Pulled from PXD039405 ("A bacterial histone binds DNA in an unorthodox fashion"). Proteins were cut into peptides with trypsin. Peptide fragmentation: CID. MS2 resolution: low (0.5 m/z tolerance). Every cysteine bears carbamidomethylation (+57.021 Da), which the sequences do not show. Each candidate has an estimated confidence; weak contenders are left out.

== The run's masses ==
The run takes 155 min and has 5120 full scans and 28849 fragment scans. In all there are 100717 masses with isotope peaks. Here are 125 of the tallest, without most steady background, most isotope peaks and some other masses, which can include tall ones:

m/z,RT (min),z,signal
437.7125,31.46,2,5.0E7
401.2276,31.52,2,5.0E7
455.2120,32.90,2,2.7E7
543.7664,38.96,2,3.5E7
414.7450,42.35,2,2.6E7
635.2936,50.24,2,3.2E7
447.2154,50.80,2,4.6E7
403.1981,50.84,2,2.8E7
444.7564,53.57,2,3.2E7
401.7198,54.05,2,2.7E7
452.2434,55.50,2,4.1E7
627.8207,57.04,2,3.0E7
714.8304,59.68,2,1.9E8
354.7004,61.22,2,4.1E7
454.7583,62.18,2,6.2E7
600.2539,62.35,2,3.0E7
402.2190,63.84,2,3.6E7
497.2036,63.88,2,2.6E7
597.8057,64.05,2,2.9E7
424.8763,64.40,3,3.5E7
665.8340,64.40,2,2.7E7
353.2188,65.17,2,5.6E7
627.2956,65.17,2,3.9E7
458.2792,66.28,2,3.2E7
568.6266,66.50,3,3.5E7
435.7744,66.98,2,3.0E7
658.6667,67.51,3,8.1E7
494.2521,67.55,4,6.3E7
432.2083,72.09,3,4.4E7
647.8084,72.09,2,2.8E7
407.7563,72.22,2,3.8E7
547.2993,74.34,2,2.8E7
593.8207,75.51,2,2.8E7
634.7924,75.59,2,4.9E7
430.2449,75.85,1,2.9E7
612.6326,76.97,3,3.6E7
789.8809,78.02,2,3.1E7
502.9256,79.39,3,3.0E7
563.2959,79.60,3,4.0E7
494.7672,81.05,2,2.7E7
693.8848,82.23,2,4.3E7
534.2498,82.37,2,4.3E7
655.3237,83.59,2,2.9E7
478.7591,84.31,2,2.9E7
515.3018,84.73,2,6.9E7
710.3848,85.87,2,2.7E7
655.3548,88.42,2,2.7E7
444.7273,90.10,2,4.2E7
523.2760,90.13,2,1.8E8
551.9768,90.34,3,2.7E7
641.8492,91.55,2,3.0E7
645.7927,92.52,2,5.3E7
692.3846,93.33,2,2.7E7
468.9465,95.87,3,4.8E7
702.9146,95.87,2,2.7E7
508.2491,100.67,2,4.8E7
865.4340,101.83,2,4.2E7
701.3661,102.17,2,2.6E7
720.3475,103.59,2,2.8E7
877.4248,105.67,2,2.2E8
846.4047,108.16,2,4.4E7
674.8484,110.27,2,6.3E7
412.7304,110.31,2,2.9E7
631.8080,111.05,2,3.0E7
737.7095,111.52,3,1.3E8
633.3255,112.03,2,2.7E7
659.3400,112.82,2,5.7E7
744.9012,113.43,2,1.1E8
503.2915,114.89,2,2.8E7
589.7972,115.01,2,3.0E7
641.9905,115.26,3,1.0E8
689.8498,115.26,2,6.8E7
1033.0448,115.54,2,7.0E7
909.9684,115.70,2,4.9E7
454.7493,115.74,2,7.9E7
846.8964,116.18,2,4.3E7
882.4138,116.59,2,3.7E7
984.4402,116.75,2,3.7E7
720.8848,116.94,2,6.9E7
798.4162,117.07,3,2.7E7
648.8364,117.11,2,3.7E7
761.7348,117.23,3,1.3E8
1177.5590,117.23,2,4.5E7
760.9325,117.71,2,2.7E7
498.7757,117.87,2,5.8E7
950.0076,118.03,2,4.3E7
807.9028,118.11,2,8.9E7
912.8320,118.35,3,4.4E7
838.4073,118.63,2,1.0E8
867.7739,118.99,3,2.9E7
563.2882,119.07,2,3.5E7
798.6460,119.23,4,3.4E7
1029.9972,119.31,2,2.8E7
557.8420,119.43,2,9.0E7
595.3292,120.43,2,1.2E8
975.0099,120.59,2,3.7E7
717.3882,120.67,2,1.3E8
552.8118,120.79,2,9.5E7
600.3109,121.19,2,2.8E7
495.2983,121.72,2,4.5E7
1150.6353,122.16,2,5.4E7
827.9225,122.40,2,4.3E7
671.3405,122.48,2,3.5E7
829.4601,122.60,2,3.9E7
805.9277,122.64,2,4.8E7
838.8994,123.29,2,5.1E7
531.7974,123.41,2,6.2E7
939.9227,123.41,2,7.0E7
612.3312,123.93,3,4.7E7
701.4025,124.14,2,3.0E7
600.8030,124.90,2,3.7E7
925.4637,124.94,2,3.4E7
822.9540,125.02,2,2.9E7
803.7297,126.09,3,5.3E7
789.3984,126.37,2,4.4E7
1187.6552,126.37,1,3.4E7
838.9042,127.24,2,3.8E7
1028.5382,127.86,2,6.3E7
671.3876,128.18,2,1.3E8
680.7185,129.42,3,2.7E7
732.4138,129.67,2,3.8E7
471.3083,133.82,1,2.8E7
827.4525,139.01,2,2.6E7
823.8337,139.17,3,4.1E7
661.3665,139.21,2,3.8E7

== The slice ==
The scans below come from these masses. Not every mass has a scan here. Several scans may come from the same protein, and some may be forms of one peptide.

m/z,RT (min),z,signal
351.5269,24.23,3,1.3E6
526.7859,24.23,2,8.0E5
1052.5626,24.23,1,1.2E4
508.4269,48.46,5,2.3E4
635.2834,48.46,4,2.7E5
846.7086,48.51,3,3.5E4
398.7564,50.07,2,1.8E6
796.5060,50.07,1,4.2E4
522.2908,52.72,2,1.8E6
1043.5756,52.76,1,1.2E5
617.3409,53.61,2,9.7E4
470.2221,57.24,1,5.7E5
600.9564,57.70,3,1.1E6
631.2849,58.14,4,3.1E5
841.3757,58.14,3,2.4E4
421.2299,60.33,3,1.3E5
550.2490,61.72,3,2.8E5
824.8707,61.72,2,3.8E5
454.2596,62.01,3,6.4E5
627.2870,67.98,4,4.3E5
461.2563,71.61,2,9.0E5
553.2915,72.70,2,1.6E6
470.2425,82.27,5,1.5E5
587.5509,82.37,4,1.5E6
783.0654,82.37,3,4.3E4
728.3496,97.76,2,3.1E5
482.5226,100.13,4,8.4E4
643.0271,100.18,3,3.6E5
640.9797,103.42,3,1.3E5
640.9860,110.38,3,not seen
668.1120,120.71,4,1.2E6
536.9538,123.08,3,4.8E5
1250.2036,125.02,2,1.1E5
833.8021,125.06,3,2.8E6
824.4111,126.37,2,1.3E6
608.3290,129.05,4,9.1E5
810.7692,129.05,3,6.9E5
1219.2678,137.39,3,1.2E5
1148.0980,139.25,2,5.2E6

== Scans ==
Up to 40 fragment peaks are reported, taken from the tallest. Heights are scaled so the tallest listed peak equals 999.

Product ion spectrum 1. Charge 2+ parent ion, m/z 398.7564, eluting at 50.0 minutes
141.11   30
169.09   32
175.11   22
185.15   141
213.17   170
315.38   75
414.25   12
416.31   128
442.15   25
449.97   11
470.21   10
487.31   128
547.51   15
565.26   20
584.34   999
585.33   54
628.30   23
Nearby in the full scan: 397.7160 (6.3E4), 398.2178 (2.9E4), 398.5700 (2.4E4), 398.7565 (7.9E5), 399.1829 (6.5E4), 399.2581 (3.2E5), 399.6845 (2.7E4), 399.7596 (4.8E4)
Call: VIPAQIR [firm]
Fragment assignments: y_1 at 175.11; y_3 at 416.31; y_4 at 487.31; y_5 at 584.34; b_2 at 213.17; a_2 at 185.15; y_5 13C at 585.33

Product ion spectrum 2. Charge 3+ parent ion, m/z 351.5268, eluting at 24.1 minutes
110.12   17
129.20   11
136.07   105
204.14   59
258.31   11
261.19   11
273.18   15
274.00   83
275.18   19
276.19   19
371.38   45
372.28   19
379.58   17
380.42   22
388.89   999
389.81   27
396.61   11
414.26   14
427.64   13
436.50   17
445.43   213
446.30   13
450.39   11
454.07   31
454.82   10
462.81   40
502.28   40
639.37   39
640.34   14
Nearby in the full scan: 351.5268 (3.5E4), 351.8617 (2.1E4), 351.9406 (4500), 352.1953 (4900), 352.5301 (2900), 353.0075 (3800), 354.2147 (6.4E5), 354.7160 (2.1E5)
Call: YIHHLQNK [firm]
Fragment assignments: y_4 at 502.28; y_5 at 639.37; y_6 2+ at 388.89; y_7 2+ at 445.43; b_7 2+ at 454.07; Imm-Y at 136.07; y_5 13C at 640.34

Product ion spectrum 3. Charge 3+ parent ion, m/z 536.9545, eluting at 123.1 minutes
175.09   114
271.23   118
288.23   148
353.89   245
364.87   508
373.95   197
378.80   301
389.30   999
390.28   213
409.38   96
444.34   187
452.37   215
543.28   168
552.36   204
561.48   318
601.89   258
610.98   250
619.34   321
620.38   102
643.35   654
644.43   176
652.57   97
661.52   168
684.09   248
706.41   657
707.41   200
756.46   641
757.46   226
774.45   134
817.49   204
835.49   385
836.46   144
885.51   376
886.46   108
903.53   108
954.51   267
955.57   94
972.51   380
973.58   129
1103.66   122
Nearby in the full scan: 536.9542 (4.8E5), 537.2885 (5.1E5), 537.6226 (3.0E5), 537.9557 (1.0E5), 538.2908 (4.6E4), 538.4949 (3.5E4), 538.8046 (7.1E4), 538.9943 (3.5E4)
Call: ELDRFIESMVTIR [firm]
Fragment assignments: y_1 at 175.09; y_2 at 288.23; y_3 at 389.30; y_5 at 619.34; y_6 at 706.41; y_6 2+ at 353.89; y_7 at 835.49; y_11 2+ at 684.09; b_6 at 774.45; b_7 at 903.53; b_7 2+ at 452.37; b_9 2+ at 561.48; b_10 2+ at 610.98; y_2-NH3 at 271.23; y_7-H2O at 817.49; y_7-H2O 2+ at 409.38; b_5-H2O at 643.35; b_6-H2O at 756.46; b_6-H2O 2+ at 378.80; b_7-H2O at 885.51; b_8-H2O at 972.51; b_9-H2O 2+ at 552.36; b_10-H2O 2+ at 601.89; b_11-H2O 2+ at 652.57; b_11 2+ or b_5 at 661.52; y_3 13C at 390.28; y_5 13C at 620.38; b_5-H2O 13C at 644.43; y_6 13C at 707.41; b_6-H2O 13C at 757.46; y_7 13C at 836.46; b_7-H2O 13C at 886.46; b_8-H2O 13C at 973.58

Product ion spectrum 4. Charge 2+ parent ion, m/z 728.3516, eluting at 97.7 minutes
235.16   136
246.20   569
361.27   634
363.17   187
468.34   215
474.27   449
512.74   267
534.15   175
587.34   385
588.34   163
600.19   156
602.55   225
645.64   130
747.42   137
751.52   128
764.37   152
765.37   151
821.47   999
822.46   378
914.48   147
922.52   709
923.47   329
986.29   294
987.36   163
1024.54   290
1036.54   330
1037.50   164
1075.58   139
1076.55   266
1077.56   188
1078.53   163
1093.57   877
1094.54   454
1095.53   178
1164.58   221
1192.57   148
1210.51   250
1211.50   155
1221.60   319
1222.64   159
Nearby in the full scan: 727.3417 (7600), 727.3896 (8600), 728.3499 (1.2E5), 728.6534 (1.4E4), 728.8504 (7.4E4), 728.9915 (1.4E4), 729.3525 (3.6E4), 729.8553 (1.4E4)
Call: M[Oxidation]SGAGNTFSLIDAR [firm]
Fragment assignments: y_2 at 246.20; y_3 at 361.27; y_4 at 474.27; y_5 at 587.34; y_7 at 821.47; y_8 at 922.52; y_9 at 1036.54; y_10 at 1093.57; y_11 at 1164.58; y_12 at 1221.60; b_2 at 235.16; b_4 at 363.17; b_6 at 534.15; b_11 at 1095.53; b_12 at 1210.51; y_10-H2O at 1075.58; y_10-NH3 at 1076.55; y_12-H2O 2+ at 602.55; b_8-H2O at 764.37; b_12-H2O at 1192.57; y_5 13C at 588.34; y_7 13C at 822.46; y_8 13C at 923.47; y_9 13C at 1037.50; y_10-NH3 13C at 1077.56; y_10 13C at 1094.54; b_12 13C at 1211.50; y_12 13C at 1222.64

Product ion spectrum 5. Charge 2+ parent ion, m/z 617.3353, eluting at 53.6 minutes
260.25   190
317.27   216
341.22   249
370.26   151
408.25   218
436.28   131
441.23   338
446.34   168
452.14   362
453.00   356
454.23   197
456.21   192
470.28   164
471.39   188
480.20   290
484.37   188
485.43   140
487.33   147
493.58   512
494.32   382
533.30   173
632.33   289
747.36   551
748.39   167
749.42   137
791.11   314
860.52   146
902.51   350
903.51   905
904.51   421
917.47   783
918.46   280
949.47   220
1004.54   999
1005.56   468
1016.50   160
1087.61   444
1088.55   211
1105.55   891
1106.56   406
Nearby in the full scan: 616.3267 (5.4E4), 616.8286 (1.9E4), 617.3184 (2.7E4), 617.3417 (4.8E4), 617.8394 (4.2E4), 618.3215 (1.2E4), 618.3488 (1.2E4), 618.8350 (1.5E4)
Call: KTSGIDVTDVAK [firm]
Fragment assignments: y_5 at 533.30; y_6 at 632.33; y_7 at 747.36; y_8 at 860.52; y_9 at 917.47; y_10 at 1004.54; y_11 at 1105.55; b_5 at 487.33; b_10 at 1016.50; b_11 at 1087.61; b_5-NH3 at 470.28; y_3 or b_3 at 317.27; y_7 13C at 748.39; y_9 13C at 918.46; y_10 13C at 1005.56; y_11 13C at 1106.56

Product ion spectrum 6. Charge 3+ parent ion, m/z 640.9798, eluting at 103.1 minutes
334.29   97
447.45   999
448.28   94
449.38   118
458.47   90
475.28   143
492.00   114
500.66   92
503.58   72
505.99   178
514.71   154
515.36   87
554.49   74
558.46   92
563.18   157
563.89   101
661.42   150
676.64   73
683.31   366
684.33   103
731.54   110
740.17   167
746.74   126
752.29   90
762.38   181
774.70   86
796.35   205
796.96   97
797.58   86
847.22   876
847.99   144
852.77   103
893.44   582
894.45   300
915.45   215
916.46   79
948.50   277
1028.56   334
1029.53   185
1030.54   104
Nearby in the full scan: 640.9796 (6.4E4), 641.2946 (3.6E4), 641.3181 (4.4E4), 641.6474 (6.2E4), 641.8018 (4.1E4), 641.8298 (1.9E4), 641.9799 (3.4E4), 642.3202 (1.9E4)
Call: DLTLTHSM[Oxidation]IPLGSCTMK [tentative]; or DITLTHSM[Oxidation]IPLGSCTMK [tentative]
Fragment assignments for the leading candidate: y_6 at 683.31; y_7 at 796.35; y_8 at 893.44; y_8 2+ at 447.45; y_9 2+ at 503.58; y_13 2+ at 740.17; y_15 2+ at 847.22; b_8 at 915.45; b_8 2+ at 458.47; b_9 at 1028.56; b_9 2+ at 514.71; b_10 2+ at 563.18; b_8-H2O 2+ at 449.38; b_9-H2O 2+ at 505.99; b_10-H2O 2+ at 554.49; y_6 13C at 684.33; y_8 13C at 894.45; b_8 13C at 916.46; b_9 13C at 1029.53

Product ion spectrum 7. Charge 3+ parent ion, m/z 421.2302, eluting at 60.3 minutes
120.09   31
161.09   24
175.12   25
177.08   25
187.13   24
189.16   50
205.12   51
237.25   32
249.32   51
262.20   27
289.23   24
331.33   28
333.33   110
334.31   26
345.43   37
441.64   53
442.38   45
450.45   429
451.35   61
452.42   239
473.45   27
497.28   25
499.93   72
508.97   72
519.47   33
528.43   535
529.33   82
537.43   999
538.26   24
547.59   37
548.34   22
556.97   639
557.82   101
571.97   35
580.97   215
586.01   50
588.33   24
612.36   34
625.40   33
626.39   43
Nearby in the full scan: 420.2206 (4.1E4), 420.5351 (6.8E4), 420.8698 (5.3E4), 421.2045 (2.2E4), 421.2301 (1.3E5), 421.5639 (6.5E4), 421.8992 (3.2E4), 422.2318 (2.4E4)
Call: TSGIDVTDVAKR [firm]
Fragment assignments: y_1 at 175.12; y_4 at 473.45; y_5 at 588.33; y_6 2+ at 345.43; y_8 2+ at 452.42; y_9 2+ at 508.97; y_10 2+ at 537.43; y_11 2+ at 580.97; b_2 at 189.16; y_10-H2O 2+ at 528.43; a_2 at 161.09

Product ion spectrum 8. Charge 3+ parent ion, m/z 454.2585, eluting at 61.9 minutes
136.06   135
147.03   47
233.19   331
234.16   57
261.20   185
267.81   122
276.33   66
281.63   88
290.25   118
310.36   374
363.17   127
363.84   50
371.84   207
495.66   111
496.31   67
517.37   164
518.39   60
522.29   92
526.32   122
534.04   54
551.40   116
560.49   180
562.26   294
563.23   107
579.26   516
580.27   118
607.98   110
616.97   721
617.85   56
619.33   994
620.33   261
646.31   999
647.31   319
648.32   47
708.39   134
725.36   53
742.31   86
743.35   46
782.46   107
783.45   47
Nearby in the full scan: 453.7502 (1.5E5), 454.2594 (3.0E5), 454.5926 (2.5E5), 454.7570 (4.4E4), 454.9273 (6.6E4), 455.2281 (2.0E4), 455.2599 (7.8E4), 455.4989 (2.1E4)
Call: KLEAHYPVLYK [firm]
Fragment assignments: y_1 at 147.03; y_4 at 522.29; y_5 at 619.33; y_6 at 782.46; y_8 2+ at 495.66; y_9 2+ at 560.49; y_10 2+ at 616.97; b_5 at 579.26; b_5 2+ at 290.25; b_6 at 742.31; b_6 2+ at 371.84; b_9 2+ at 526.32; b_6-NH3 at 725.36; b_9-H2O 2+ at 517.37; y_5 2+ or y_2 at 310.36; b_6-NH3 2+ or b_6-H2O 2+ at 363.17; b_10 2+ or y_10-H2O 2+ at 607.98; Imm-Y at 136.06; b_5 13C at 580.27; y_5 13C at 620.33; b_6 13C at 743.35; y_6 13C at 783.45

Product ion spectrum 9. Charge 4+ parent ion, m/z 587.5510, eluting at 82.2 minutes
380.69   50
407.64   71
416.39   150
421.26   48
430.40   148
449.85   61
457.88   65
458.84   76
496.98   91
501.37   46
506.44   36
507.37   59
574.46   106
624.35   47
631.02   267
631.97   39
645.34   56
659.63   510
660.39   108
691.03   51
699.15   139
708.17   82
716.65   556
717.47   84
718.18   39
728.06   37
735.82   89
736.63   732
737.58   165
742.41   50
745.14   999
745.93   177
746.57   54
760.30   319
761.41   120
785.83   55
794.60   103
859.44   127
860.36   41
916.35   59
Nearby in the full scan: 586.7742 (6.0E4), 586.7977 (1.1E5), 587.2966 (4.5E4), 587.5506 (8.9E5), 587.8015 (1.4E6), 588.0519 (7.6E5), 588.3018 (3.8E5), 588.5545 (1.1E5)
Call: TTHAYADVGNGISEHGLLNHLK [good]
Fragment assignments: y_5 at 624.35; y_6 at 737.58; y_7 at 794.60; y_11 2+ at 631.02; y_12 2+ at 659.63; y_13 2+ at 716.65; y_14 2+ at 745.14; b_6 at 645.34; b_7 at 760.30; b_8 at 859.44; b_8 2+ at 430.40; b_9 2+ at 458.84; b_7-H2O at 742.41; y_10 2+ or b_5 at 574.46; b_7 13C at 761.41; b_8 13C at 860.36

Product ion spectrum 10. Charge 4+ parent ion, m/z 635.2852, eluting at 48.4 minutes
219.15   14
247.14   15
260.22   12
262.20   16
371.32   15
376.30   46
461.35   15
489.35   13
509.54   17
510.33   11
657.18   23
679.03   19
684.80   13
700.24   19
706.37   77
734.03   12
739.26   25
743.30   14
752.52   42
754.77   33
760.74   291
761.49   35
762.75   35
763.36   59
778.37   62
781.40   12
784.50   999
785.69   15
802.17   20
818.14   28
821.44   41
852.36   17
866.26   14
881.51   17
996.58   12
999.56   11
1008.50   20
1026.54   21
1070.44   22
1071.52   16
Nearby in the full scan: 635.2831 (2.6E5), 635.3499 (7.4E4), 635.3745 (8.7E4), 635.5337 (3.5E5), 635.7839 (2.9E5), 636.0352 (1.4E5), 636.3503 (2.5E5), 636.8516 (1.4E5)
Call: STAYM[Oxidation]THQVFNSHHSETEM[Oxidation]LR [firm]
Fragment assignments: y_16 3+ at 657.18; y_19 3+ at 784.50; b_13 2+ or y_18 3+ at 760.74

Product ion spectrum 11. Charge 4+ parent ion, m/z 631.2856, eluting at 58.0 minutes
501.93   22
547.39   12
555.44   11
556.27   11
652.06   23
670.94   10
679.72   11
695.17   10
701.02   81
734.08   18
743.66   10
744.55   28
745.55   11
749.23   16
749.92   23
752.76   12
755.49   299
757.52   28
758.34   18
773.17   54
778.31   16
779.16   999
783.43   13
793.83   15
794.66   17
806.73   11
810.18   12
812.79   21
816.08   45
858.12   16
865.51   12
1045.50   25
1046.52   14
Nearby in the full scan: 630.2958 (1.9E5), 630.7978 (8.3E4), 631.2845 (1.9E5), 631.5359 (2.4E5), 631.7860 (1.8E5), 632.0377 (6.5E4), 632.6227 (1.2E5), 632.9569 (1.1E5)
Call: STAYM[Oxidation]THQVFNSHHSETEMLR [firm]
Fragment assignments: y_12 2+ at 744.55; y_17 3+ at 701.02; y_18 3+ at 755.49; y_19 3+ at 779.16

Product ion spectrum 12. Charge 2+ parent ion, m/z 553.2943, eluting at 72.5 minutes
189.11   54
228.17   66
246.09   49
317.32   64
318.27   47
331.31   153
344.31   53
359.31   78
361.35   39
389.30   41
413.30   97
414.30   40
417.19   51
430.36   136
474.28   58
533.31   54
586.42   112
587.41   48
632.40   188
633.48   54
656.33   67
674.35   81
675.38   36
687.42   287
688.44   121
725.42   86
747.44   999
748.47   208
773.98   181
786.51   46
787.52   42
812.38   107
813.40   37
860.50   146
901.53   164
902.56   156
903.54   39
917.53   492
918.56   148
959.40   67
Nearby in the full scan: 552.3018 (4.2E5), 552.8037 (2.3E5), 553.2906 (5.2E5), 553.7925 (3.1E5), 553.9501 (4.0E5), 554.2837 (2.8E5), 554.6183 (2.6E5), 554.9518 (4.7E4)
Relative to scan 5, the neutral mass is about 128.08 Da lighter. Shared peaks include that scan's y_5, y_6, y_7, y_8 and y_9. Shifted by that mass: scan 5's b_5 to 359.31 (b_4 here), b_11 to 959.40 (b_10 here).
Call: TSGIDVTDVAK [firm]
Fragment assignments: y_3 at 317.32; y_5 at 533.31; y_6 at 632.40; y_7 at 747.44; y_8 at 860.50; y_9 at 917.53; b_2 at 189.11; b_3 at 246.09; b_4 at 359.31; b_5 at 474.28; b_7 at 674.35; b_10 at 959.40; b_3-H2O at 228.17; b_7-H2O at 656.33; a_4 at 331.31; y_6 13C at 633.48; b_7 13C at 675.38; y_7 13C at 748.47; y_9 13C at 918.56

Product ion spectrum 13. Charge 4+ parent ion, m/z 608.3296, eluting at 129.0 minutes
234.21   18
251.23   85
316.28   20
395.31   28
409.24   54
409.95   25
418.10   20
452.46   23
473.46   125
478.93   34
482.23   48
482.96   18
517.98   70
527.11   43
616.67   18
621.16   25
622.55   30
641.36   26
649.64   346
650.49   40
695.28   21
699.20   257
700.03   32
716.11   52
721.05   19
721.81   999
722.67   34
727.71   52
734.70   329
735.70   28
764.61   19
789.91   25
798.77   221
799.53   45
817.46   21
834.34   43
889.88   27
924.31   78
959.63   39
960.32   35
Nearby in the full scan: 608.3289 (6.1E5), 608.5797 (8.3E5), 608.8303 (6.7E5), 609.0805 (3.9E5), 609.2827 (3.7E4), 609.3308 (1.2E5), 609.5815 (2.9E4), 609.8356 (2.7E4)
Call: LHPFAPTAQAVGLIEMIHDLEK [good]
Fragment assignments: y_5 at 641.36; y_11 2+ at 649.64; y_12 2+ at 699.20; y_13 2+ at 734.70; y_14 2+ at 798.77; b_2 at 251.23; b_9 2+ at 482.23; b_10 2+ at 517.98; b_8-H2O at 817.46; b_9-H2O 2+ at 473.46

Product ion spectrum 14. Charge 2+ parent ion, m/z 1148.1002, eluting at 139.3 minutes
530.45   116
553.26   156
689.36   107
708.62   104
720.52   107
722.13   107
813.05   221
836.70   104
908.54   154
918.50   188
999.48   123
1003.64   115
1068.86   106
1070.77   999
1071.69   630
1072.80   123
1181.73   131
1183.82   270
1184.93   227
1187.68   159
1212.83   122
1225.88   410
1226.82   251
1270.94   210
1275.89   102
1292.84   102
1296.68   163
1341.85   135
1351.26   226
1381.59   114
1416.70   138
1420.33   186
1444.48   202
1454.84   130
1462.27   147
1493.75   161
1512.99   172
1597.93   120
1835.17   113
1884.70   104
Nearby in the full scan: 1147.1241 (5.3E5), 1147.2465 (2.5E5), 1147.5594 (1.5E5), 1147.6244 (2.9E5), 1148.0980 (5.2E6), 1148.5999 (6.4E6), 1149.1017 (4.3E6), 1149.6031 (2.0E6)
Call: M[Oxidation]EEFFGEILIPAESVVELVK [tentative]
Fragment assignments: y_10 at 1070.77; y_11 at 1183.82; y_12 at 1296.68; b_4 at 553.26; b_8 at 999.48; b_10 at 1225.88; y_10 13C at 1071.69; y_11 13C at 1184.93; b_10 13C at 1226.82

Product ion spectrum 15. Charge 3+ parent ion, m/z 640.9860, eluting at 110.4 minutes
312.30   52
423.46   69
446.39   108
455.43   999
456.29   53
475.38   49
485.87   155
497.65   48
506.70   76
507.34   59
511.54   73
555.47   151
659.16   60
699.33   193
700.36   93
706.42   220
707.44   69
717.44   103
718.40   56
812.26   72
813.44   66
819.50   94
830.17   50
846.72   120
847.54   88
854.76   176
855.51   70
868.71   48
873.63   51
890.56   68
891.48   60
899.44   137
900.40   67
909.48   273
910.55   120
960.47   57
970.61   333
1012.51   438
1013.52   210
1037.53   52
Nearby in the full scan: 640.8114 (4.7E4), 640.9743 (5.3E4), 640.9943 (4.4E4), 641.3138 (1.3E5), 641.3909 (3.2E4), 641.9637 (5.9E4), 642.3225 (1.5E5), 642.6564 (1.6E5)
Call: DLTLTHSMIPLGSCTM[Oxidation]K [tentative]; or DITLTHSMIPLGSCTM[Oxidation]K [tentative]
Fragment assignments for the leading candidate: y_6 at 699.33; y_7 at 812.26; y_8 at 909.48; y_8 2+ at 455.43; y_15 2+ at 846.72; b_8 at 899.44; b_9 at 1012.51; b_9 2+ at 506.70; b_10 2+ at 555.47; y_8-H2O 2+ at 446.39; y_6 13C at 700.36; b_8 13C at 900.40; y_8 13C at 910.55; b_9 13C at 1013.52

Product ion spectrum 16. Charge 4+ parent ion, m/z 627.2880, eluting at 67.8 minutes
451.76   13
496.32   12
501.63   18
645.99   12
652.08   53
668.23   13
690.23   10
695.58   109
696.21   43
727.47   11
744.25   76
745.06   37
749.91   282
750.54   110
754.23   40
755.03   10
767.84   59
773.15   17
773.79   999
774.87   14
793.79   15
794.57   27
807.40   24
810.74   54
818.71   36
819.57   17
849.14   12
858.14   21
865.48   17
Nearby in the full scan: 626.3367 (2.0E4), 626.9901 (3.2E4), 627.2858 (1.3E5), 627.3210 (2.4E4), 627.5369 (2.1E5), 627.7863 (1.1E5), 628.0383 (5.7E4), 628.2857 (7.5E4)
Compared with scan 11, this peptide measures about 15.99 Da lighter. Moved by the same mass, divided by the ion's charge: that scan's y_17 3+ to 695.58, y_18 3+ to 749.91, y_19 3+ to 773.79.
Call: STAYMTHQVFNSHHSETEMLR [firm]
Fragment assignments: y_14 2+ at 858.14; y_17 3+ at 695.58; y_18 3+ at 749.91; y_19 3+ at 773.79

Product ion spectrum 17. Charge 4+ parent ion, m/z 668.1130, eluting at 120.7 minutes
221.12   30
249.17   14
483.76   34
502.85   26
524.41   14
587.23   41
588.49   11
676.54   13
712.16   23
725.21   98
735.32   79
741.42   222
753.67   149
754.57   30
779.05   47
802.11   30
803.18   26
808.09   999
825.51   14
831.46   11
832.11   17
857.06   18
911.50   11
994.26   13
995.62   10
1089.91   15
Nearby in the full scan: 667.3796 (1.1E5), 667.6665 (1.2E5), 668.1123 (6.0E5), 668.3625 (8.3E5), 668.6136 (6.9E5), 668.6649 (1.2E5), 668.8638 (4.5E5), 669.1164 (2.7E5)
Call: TFSIPHGGGGPGVGPIGVGAHLAEFLPK [good]
Fragment assignments: y_14 2+ at 725.21; y_14 3+ at 483.76; y_15 2+ at 753.67; y_15 3+ at 502.85; y_18 3+ at 587.23; y_24 3+ at 741.42; y_25 3+ at 779.05; y_26 3+ at 808.09; b_2 at 249.17; a_2 at 221.12

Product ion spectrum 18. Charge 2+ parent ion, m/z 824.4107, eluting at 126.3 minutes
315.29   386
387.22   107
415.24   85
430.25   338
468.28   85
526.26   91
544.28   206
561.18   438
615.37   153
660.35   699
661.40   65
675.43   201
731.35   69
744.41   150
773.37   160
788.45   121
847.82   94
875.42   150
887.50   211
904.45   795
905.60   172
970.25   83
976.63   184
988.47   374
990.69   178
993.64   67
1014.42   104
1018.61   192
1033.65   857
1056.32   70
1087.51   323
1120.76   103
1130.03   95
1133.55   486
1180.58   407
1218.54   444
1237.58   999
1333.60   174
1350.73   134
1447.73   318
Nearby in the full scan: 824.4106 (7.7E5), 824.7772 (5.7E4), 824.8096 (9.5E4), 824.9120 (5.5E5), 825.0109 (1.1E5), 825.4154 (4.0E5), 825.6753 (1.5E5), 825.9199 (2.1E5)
Call: AEPLGFEMIVMDPAK [firm]
Fragment assignments: y_3 at 315.29; y_4 at 430.25; y_5 at 561.18; y_6 at 660.35; y_7 at 773.37; y_7 2+ at 387.22; y_8 at 904.45; y_9 at 1033.65; y_10 at 1180.58; y_11 at 1237.58; y_12 at 1350.73; y_13 at 1447.73; b_5 at 468.28; b_6 at 615.37; b_7 at 744.41; b_8 at 875.42; b_9 at 988.47; b_10 at 1087.51; b_11 at 1218.54; b_12 at 1333.60; y_5-NH3 at 544.28; y_8-NH3 at 887.50; y_6 13C at 661.40; y_8 13C at 905.60

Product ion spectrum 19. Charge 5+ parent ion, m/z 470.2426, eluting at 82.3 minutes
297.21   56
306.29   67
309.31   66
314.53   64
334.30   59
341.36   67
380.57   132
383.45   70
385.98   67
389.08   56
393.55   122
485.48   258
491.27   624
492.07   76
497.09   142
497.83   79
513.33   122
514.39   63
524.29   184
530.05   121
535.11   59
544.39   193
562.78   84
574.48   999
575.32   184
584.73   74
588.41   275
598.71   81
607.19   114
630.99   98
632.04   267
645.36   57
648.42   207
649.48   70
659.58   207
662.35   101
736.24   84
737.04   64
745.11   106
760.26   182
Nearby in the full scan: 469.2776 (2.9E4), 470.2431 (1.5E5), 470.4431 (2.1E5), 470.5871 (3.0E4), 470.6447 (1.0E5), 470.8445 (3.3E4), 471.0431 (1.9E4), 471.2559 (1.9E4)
The same neutral mass as scan 9, at another charge and at about the same time. Shared peaks include scan 9's b_6, b_7, y_11 2+, y_12 2+ and y_14 2+.
Call: TTHAYADVGNGISEHGLLNHLK [good]
Fragment assignments: y_11 2+ at 630.99; y_12 2+ at 659.58; y_14 2+ at 745.11; y_14 3+ at 497.09; b_6 at 645.36; b_7 at 760.26; b_7 2+ at 380.57; b_11 2+ at 544.39; y_10 2+ or b_5 at 574.48

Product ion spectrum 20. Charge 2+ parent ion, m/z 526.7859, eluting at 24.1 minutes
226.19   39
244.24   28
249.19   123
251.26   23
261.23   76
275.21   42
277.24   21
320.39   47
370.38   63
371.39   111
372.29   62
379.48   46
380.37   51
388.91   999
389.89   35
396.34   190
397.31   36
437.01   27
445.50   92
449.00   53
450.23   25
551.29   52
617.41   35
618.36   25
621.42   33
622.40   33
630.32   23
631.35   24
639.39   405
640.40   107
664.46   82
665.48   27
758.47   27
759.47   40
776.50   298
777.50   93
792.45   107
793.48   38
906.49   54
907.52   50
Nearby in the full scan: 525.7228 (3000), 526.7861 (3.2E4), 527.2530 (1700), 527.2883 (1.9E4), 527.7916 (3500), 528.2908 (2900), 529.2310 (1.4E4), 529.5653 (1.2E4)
Same neutral mass as scan 2, at another charge and at about the same time. Shared peaks include scan 2's y_5, y_6 2+ and y_7 2+.
Call: YIHHLQNK [firm]
Fragment assignments: y_2 at 261.23; y_5 at 639.39; y_5 2+ at 320.39; y_6 at 776.50; y_6 2+ at 388.91; y_7 2+ at 445.50; b_2 at 277.24; b_4 at 551.29; b_5 at 664.46; b_6 at 792.45; b_7 at 906.49; y_2-NH3 at 244.24; y_5-H2O at 621.42; y_6-H2O at 758.47; y_6-NH3 at 759.47; b_3-H2O at 396.34; a_2 at 249.19; b_3-H2O 13C at 397.31; y_5 13C at 640.40; b_5 13C at 665.48; y_6 13C at 777.50; b_6 13C at 793.48

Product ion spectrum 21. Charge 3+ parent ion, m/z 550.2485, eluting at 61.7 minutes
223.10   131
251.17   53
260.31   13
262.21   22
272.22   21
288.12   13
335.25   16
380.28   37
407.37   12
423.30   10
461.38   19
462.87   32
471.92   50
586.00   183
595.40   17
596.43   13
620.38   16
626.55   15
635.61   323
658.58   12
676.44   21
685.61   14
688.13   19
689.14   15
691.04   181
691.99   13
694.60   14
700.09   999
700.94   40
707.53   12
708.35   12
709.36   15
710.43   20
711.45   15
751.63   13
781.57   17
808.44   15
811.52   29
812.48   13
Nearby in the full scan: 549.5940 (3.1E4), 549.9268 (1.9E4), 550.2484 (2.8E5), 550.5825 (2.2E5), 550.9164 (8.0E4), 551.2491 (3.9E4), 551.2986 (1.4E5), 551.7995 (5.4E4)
Call: SYEVLDEHSTPEDK [firm]
Fragment assignments: y_2 at 262.21; y_6 at 676.44; y_7 3+ at 272.22; y_8 2+ at 471.92; y_10 2+ at 586.00; y_11 2+ at 635.61; y_12 2+ at 700.09; b_2 at 251.17; b_3 at 380.28; y_8-H2O 2+ at 462.87; y_12-H2O 2+ at 691.04; a_2 at 223.10

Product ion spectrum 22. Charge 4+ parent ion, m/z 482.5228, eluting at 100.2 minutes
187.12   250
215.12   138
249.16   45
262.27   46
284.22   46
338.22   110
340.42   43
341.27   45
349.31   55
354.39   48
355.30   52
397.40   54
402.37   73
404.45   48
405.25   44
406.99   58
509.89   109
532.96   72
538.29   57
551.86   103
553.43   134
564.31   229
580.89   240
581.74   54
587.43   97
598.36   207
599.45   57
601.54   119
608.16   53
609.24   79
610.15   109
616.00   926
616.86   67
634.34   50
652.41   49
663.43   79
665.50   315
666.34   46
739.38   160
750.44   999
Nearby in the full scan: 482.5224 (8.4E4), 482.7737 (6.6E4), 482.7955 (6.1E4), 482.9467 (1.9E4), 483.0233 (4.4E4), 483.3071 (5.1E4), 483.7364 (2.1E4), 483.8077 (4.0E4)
Call: KLNLEVGAGHVFDTVTVK [good]
Fragment assignments: y_10 2+ at 551.86; y_11 2+ at 587.43; y_12 2+ at 616.00; y_13 2+ at 665.50; b_5 at 598.36; b_3-H2O at 338.22; b_5 13C at 599.45

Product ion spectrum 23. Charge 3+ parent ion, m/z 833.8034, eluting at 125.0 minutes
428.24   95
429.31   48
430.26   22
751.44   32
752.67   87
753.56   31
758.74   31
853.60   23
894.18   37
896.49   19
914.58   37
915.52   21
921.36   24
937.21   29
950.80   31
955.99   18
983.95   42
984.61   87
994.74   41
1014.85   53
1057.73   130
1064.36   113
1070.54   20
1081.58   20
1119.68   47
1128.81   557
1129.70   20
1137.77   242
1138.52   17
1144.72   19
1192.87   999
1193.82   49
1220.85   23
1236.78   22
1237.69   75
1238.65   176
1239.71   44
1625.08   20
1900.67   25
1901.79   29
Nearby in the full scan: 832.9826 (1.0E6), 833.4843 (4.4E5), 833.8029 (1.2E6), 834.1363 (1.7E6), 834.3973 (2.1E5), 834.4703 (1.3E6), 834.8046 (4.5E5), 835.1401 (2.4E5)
Call: VLVSIFGRPTPVELDYIQVEKP [good]
Fragment assignments: y_16 2+ at 921.36; y_17 2+ at 994.74; b_10 at 1070.54; b_16 2+ at 894.18; b_17 2+ at 950.80; b_18 2+ at 1014.85; b_19 2+ at 1064.36; b_20 2+ at 1128.81; b_21 2+ at 1192.87; b_20-H2O 2+ at 1119.68; b_8-H2O 2+ or b_8-NH3 2+ at 428.24

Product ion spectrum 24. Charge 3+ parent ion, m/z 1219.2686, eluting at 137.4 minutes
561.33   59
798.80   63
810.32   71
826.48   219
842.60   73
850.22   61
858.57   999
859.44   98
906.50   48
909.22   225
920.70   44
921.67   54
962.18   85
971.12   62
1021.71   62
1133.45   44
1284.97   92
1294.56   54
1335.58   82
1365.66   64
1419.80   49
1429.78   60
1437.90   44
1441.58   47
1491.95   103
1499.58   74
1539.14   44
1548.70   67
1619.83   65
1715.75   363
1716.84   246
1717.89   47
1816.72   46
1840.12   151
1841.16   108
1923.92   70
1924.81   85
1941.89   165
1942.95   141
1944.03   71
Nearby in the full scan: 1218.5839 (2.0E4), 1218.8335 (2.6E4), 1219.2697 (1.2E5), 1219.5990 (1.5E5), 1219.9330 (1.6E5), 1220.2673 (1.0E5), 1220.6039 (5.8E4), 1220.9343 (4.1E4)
Call: DHGALVTASTDLLAM[Oxidation]TLLTPPGEWGADM[Oxidation]VVGNSQR [good]
Fragment assignments: y_5 at 561.33; y_8 at 906.50; y_12 at 1335.58; y_16 at 1715.75; y_16 2+ at 858.57; y_17 at 1816.72; y_17 2+ at 909.22; b_14 at 1365.66; b_18 at 1840.12; b_18 2+ at 920.70; b_19 2+ at 971.12; b_30 2+ at 1548.70; b_19-H2O 2+ at 962.18; b_30-H2O 2+ at 1539.14; y_16 13C at 1716.84; b_18 13C at 1841.16

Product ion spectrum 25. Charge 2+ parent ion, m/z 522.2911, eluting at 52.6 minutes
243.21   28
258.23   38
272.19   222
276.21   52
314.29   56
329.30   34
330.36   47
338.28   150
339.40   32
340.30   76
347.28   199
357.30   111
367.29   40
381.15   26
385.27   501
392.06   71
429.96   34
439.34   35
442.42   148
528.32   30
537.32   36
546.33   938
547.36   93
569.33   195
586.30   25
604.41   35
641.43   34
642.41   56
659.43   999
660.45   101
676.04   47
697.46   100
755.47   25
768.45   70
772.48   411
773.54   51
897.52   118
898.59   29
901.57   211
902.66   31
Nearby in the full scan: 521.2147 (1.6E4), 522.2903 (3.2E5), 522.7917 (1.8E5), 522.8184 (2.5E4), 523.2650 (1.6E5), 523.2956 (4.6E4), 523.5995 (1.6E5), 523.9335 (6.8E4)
Call: AAEIIAQAEK [firm]
Fragment assignments: y_2 at 276.21; y_3 at 347.28; y_5 at 546.33; y_6 at 659.43; y_7 at 772.48; y_8 at 901.57; b_3 at 272.19; b_4 at 385.27; b_6 at 569.33; b_7 at 697.46; b_8 at 768.45; b_9 at 897.52; y_2-H2O at 258.23; y_3-H2O at 329.30; y_5-H2O at 528.32; y_6-H2O at 641.43; y_6-NH3 at 642.41; y_7-NH3 at 755.47; y_8-H2O 2+ at 442.42; b_4-H2O at 367.29; a_4 at 357.30; y_5 13C at 547.36; y_6 13C at 660.45; y_7 13C at 773.54; b_9 13C at 898.59; y_8 13C at 902.66

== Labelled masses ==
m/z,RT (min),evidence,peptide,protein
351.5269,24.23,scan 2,YIHHLQNK,gcvP
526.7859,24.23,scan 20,YIHHLQNK,gcvP
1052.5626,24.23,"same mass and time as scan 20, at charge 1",YIHHLQNK,gcvP
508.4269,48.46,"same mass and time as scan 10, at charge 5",STAYM[Oxidation]THQVFNSHHSETEM[Oxidation]LR,gcvP
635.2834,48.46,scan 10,STAYM[Oxidation]THQVFNSHHSETEM[Oxidation]LR,gcvP
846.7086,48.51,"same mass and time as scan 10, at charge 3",STAYM[Oxidation]THQVFNSHHSETEM[Oxidation]LR,gcvP
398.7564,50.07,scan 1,VIPAQIR,gcvP
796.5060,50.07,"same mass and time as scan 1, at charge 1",VIPAQIR,gcvP
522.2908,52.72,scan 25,AAEIIAQAEK,gcvP
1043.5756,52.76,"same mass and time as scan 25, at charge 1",AAEIIAQAEK,gcvP
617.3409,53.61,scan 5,KTSGIDVTDVAK,gcvP
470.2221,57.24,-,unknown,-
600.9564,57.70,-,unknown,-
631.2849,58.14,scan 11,STAYM[Oxidation]THQVFNSHHSETEMLR,gcvP
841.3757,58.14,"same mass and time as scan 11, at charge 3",STAYM[Oxidation]THQVFNSHHSETEMLR,gcvP
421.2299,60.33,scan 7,TSGIDVTDVAKR,gcvP
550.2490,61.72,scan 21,SYEVLDEHSTPEDK,Putative methyltransferases (Q6MIP4)
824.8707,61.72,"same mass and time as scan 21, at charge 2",SYEVLDEHSTPEDK,Putative methyltransferases (Q6MIP4)
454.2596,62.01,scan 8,KLEAHYPVLYK,gcvP
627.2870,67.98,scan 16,STAYMTHQVFNSHHSETEMLR,gcvP
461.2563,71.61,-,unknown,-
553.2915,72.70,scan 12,TSGIDVTDVAK,gcvP
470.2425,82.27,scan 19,TTHAYADVGNGISEHGLLNHLK,gcvP
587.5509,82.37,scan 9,TTHAYADVGNGISEHGLLNHLK,gcvP
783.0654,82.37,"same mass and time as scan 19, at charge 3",TTHAYADVGNGISEHGLLNHLK,gcvP
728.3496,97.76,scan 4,M[Oxidation]SGAGNTFSLIDAR,dapF
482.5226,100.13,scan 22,KLNLEVGAGHVFDTVTVK,gcvP
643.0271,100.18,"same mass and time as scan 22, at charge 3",KLNLEVGAGHVFDTVTVK,gcvP
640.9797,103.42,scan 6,DLTLTHSM[Oxidation]IPLGSCTMK (I or L uncertain),gcvP
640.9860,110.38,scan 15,DLTLTHSMIPLGSCTM[Oxidation]K (I or L uncertain),gcvP
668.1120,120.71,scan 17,TFSIPHGGGGPGVGPIGVGAHLAEFLPK,gcvP
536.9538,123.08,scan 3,ELDRFIESMVTIR,gcvP
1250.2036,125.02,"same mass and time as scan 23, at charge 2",VLVSIFGRPTPVELDYIQVEKP,nusG
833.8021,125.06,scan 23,VLVSIFGRPTPVELDYIQVEKP,nusG
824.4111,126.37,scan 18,AEPLGFEMIVMDPAK,gcvP
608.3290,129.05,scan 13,LHPFAPTAQAVGLIEMIHDLEK,gcvP
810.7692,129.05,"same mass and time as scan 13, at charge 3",LHPFAPTAQAVGLIEMIHDLEK,gcvP
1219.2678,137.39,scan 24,DHGALVTASTDLLAM[Oxidation]TLLTPPGEWGADM[Oxidation]VVGNSQR,gcvP
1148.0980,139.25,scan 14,M[Oxidation]EEFFGEILIPAESVVELVK (uncertain),"nusG, if the peptide is right"

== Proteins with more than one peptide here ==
- Scans 1, 2, 3, 5, 6, 7, 8, 9, 10, 11, 12, 13, 15, 16, 17, 18, 19, 20, 22, 24 and 25: 16 peptides of Glycine dehydrogenase (decarboxylating) (gcvP, Q6MPZ6). These scans cover residues 43-71, 189-203, 236-270, 375-392, 396-405, 467-512, 530-551, 706-733, 792-802, 821-833 and 864-876 of its 958 residues.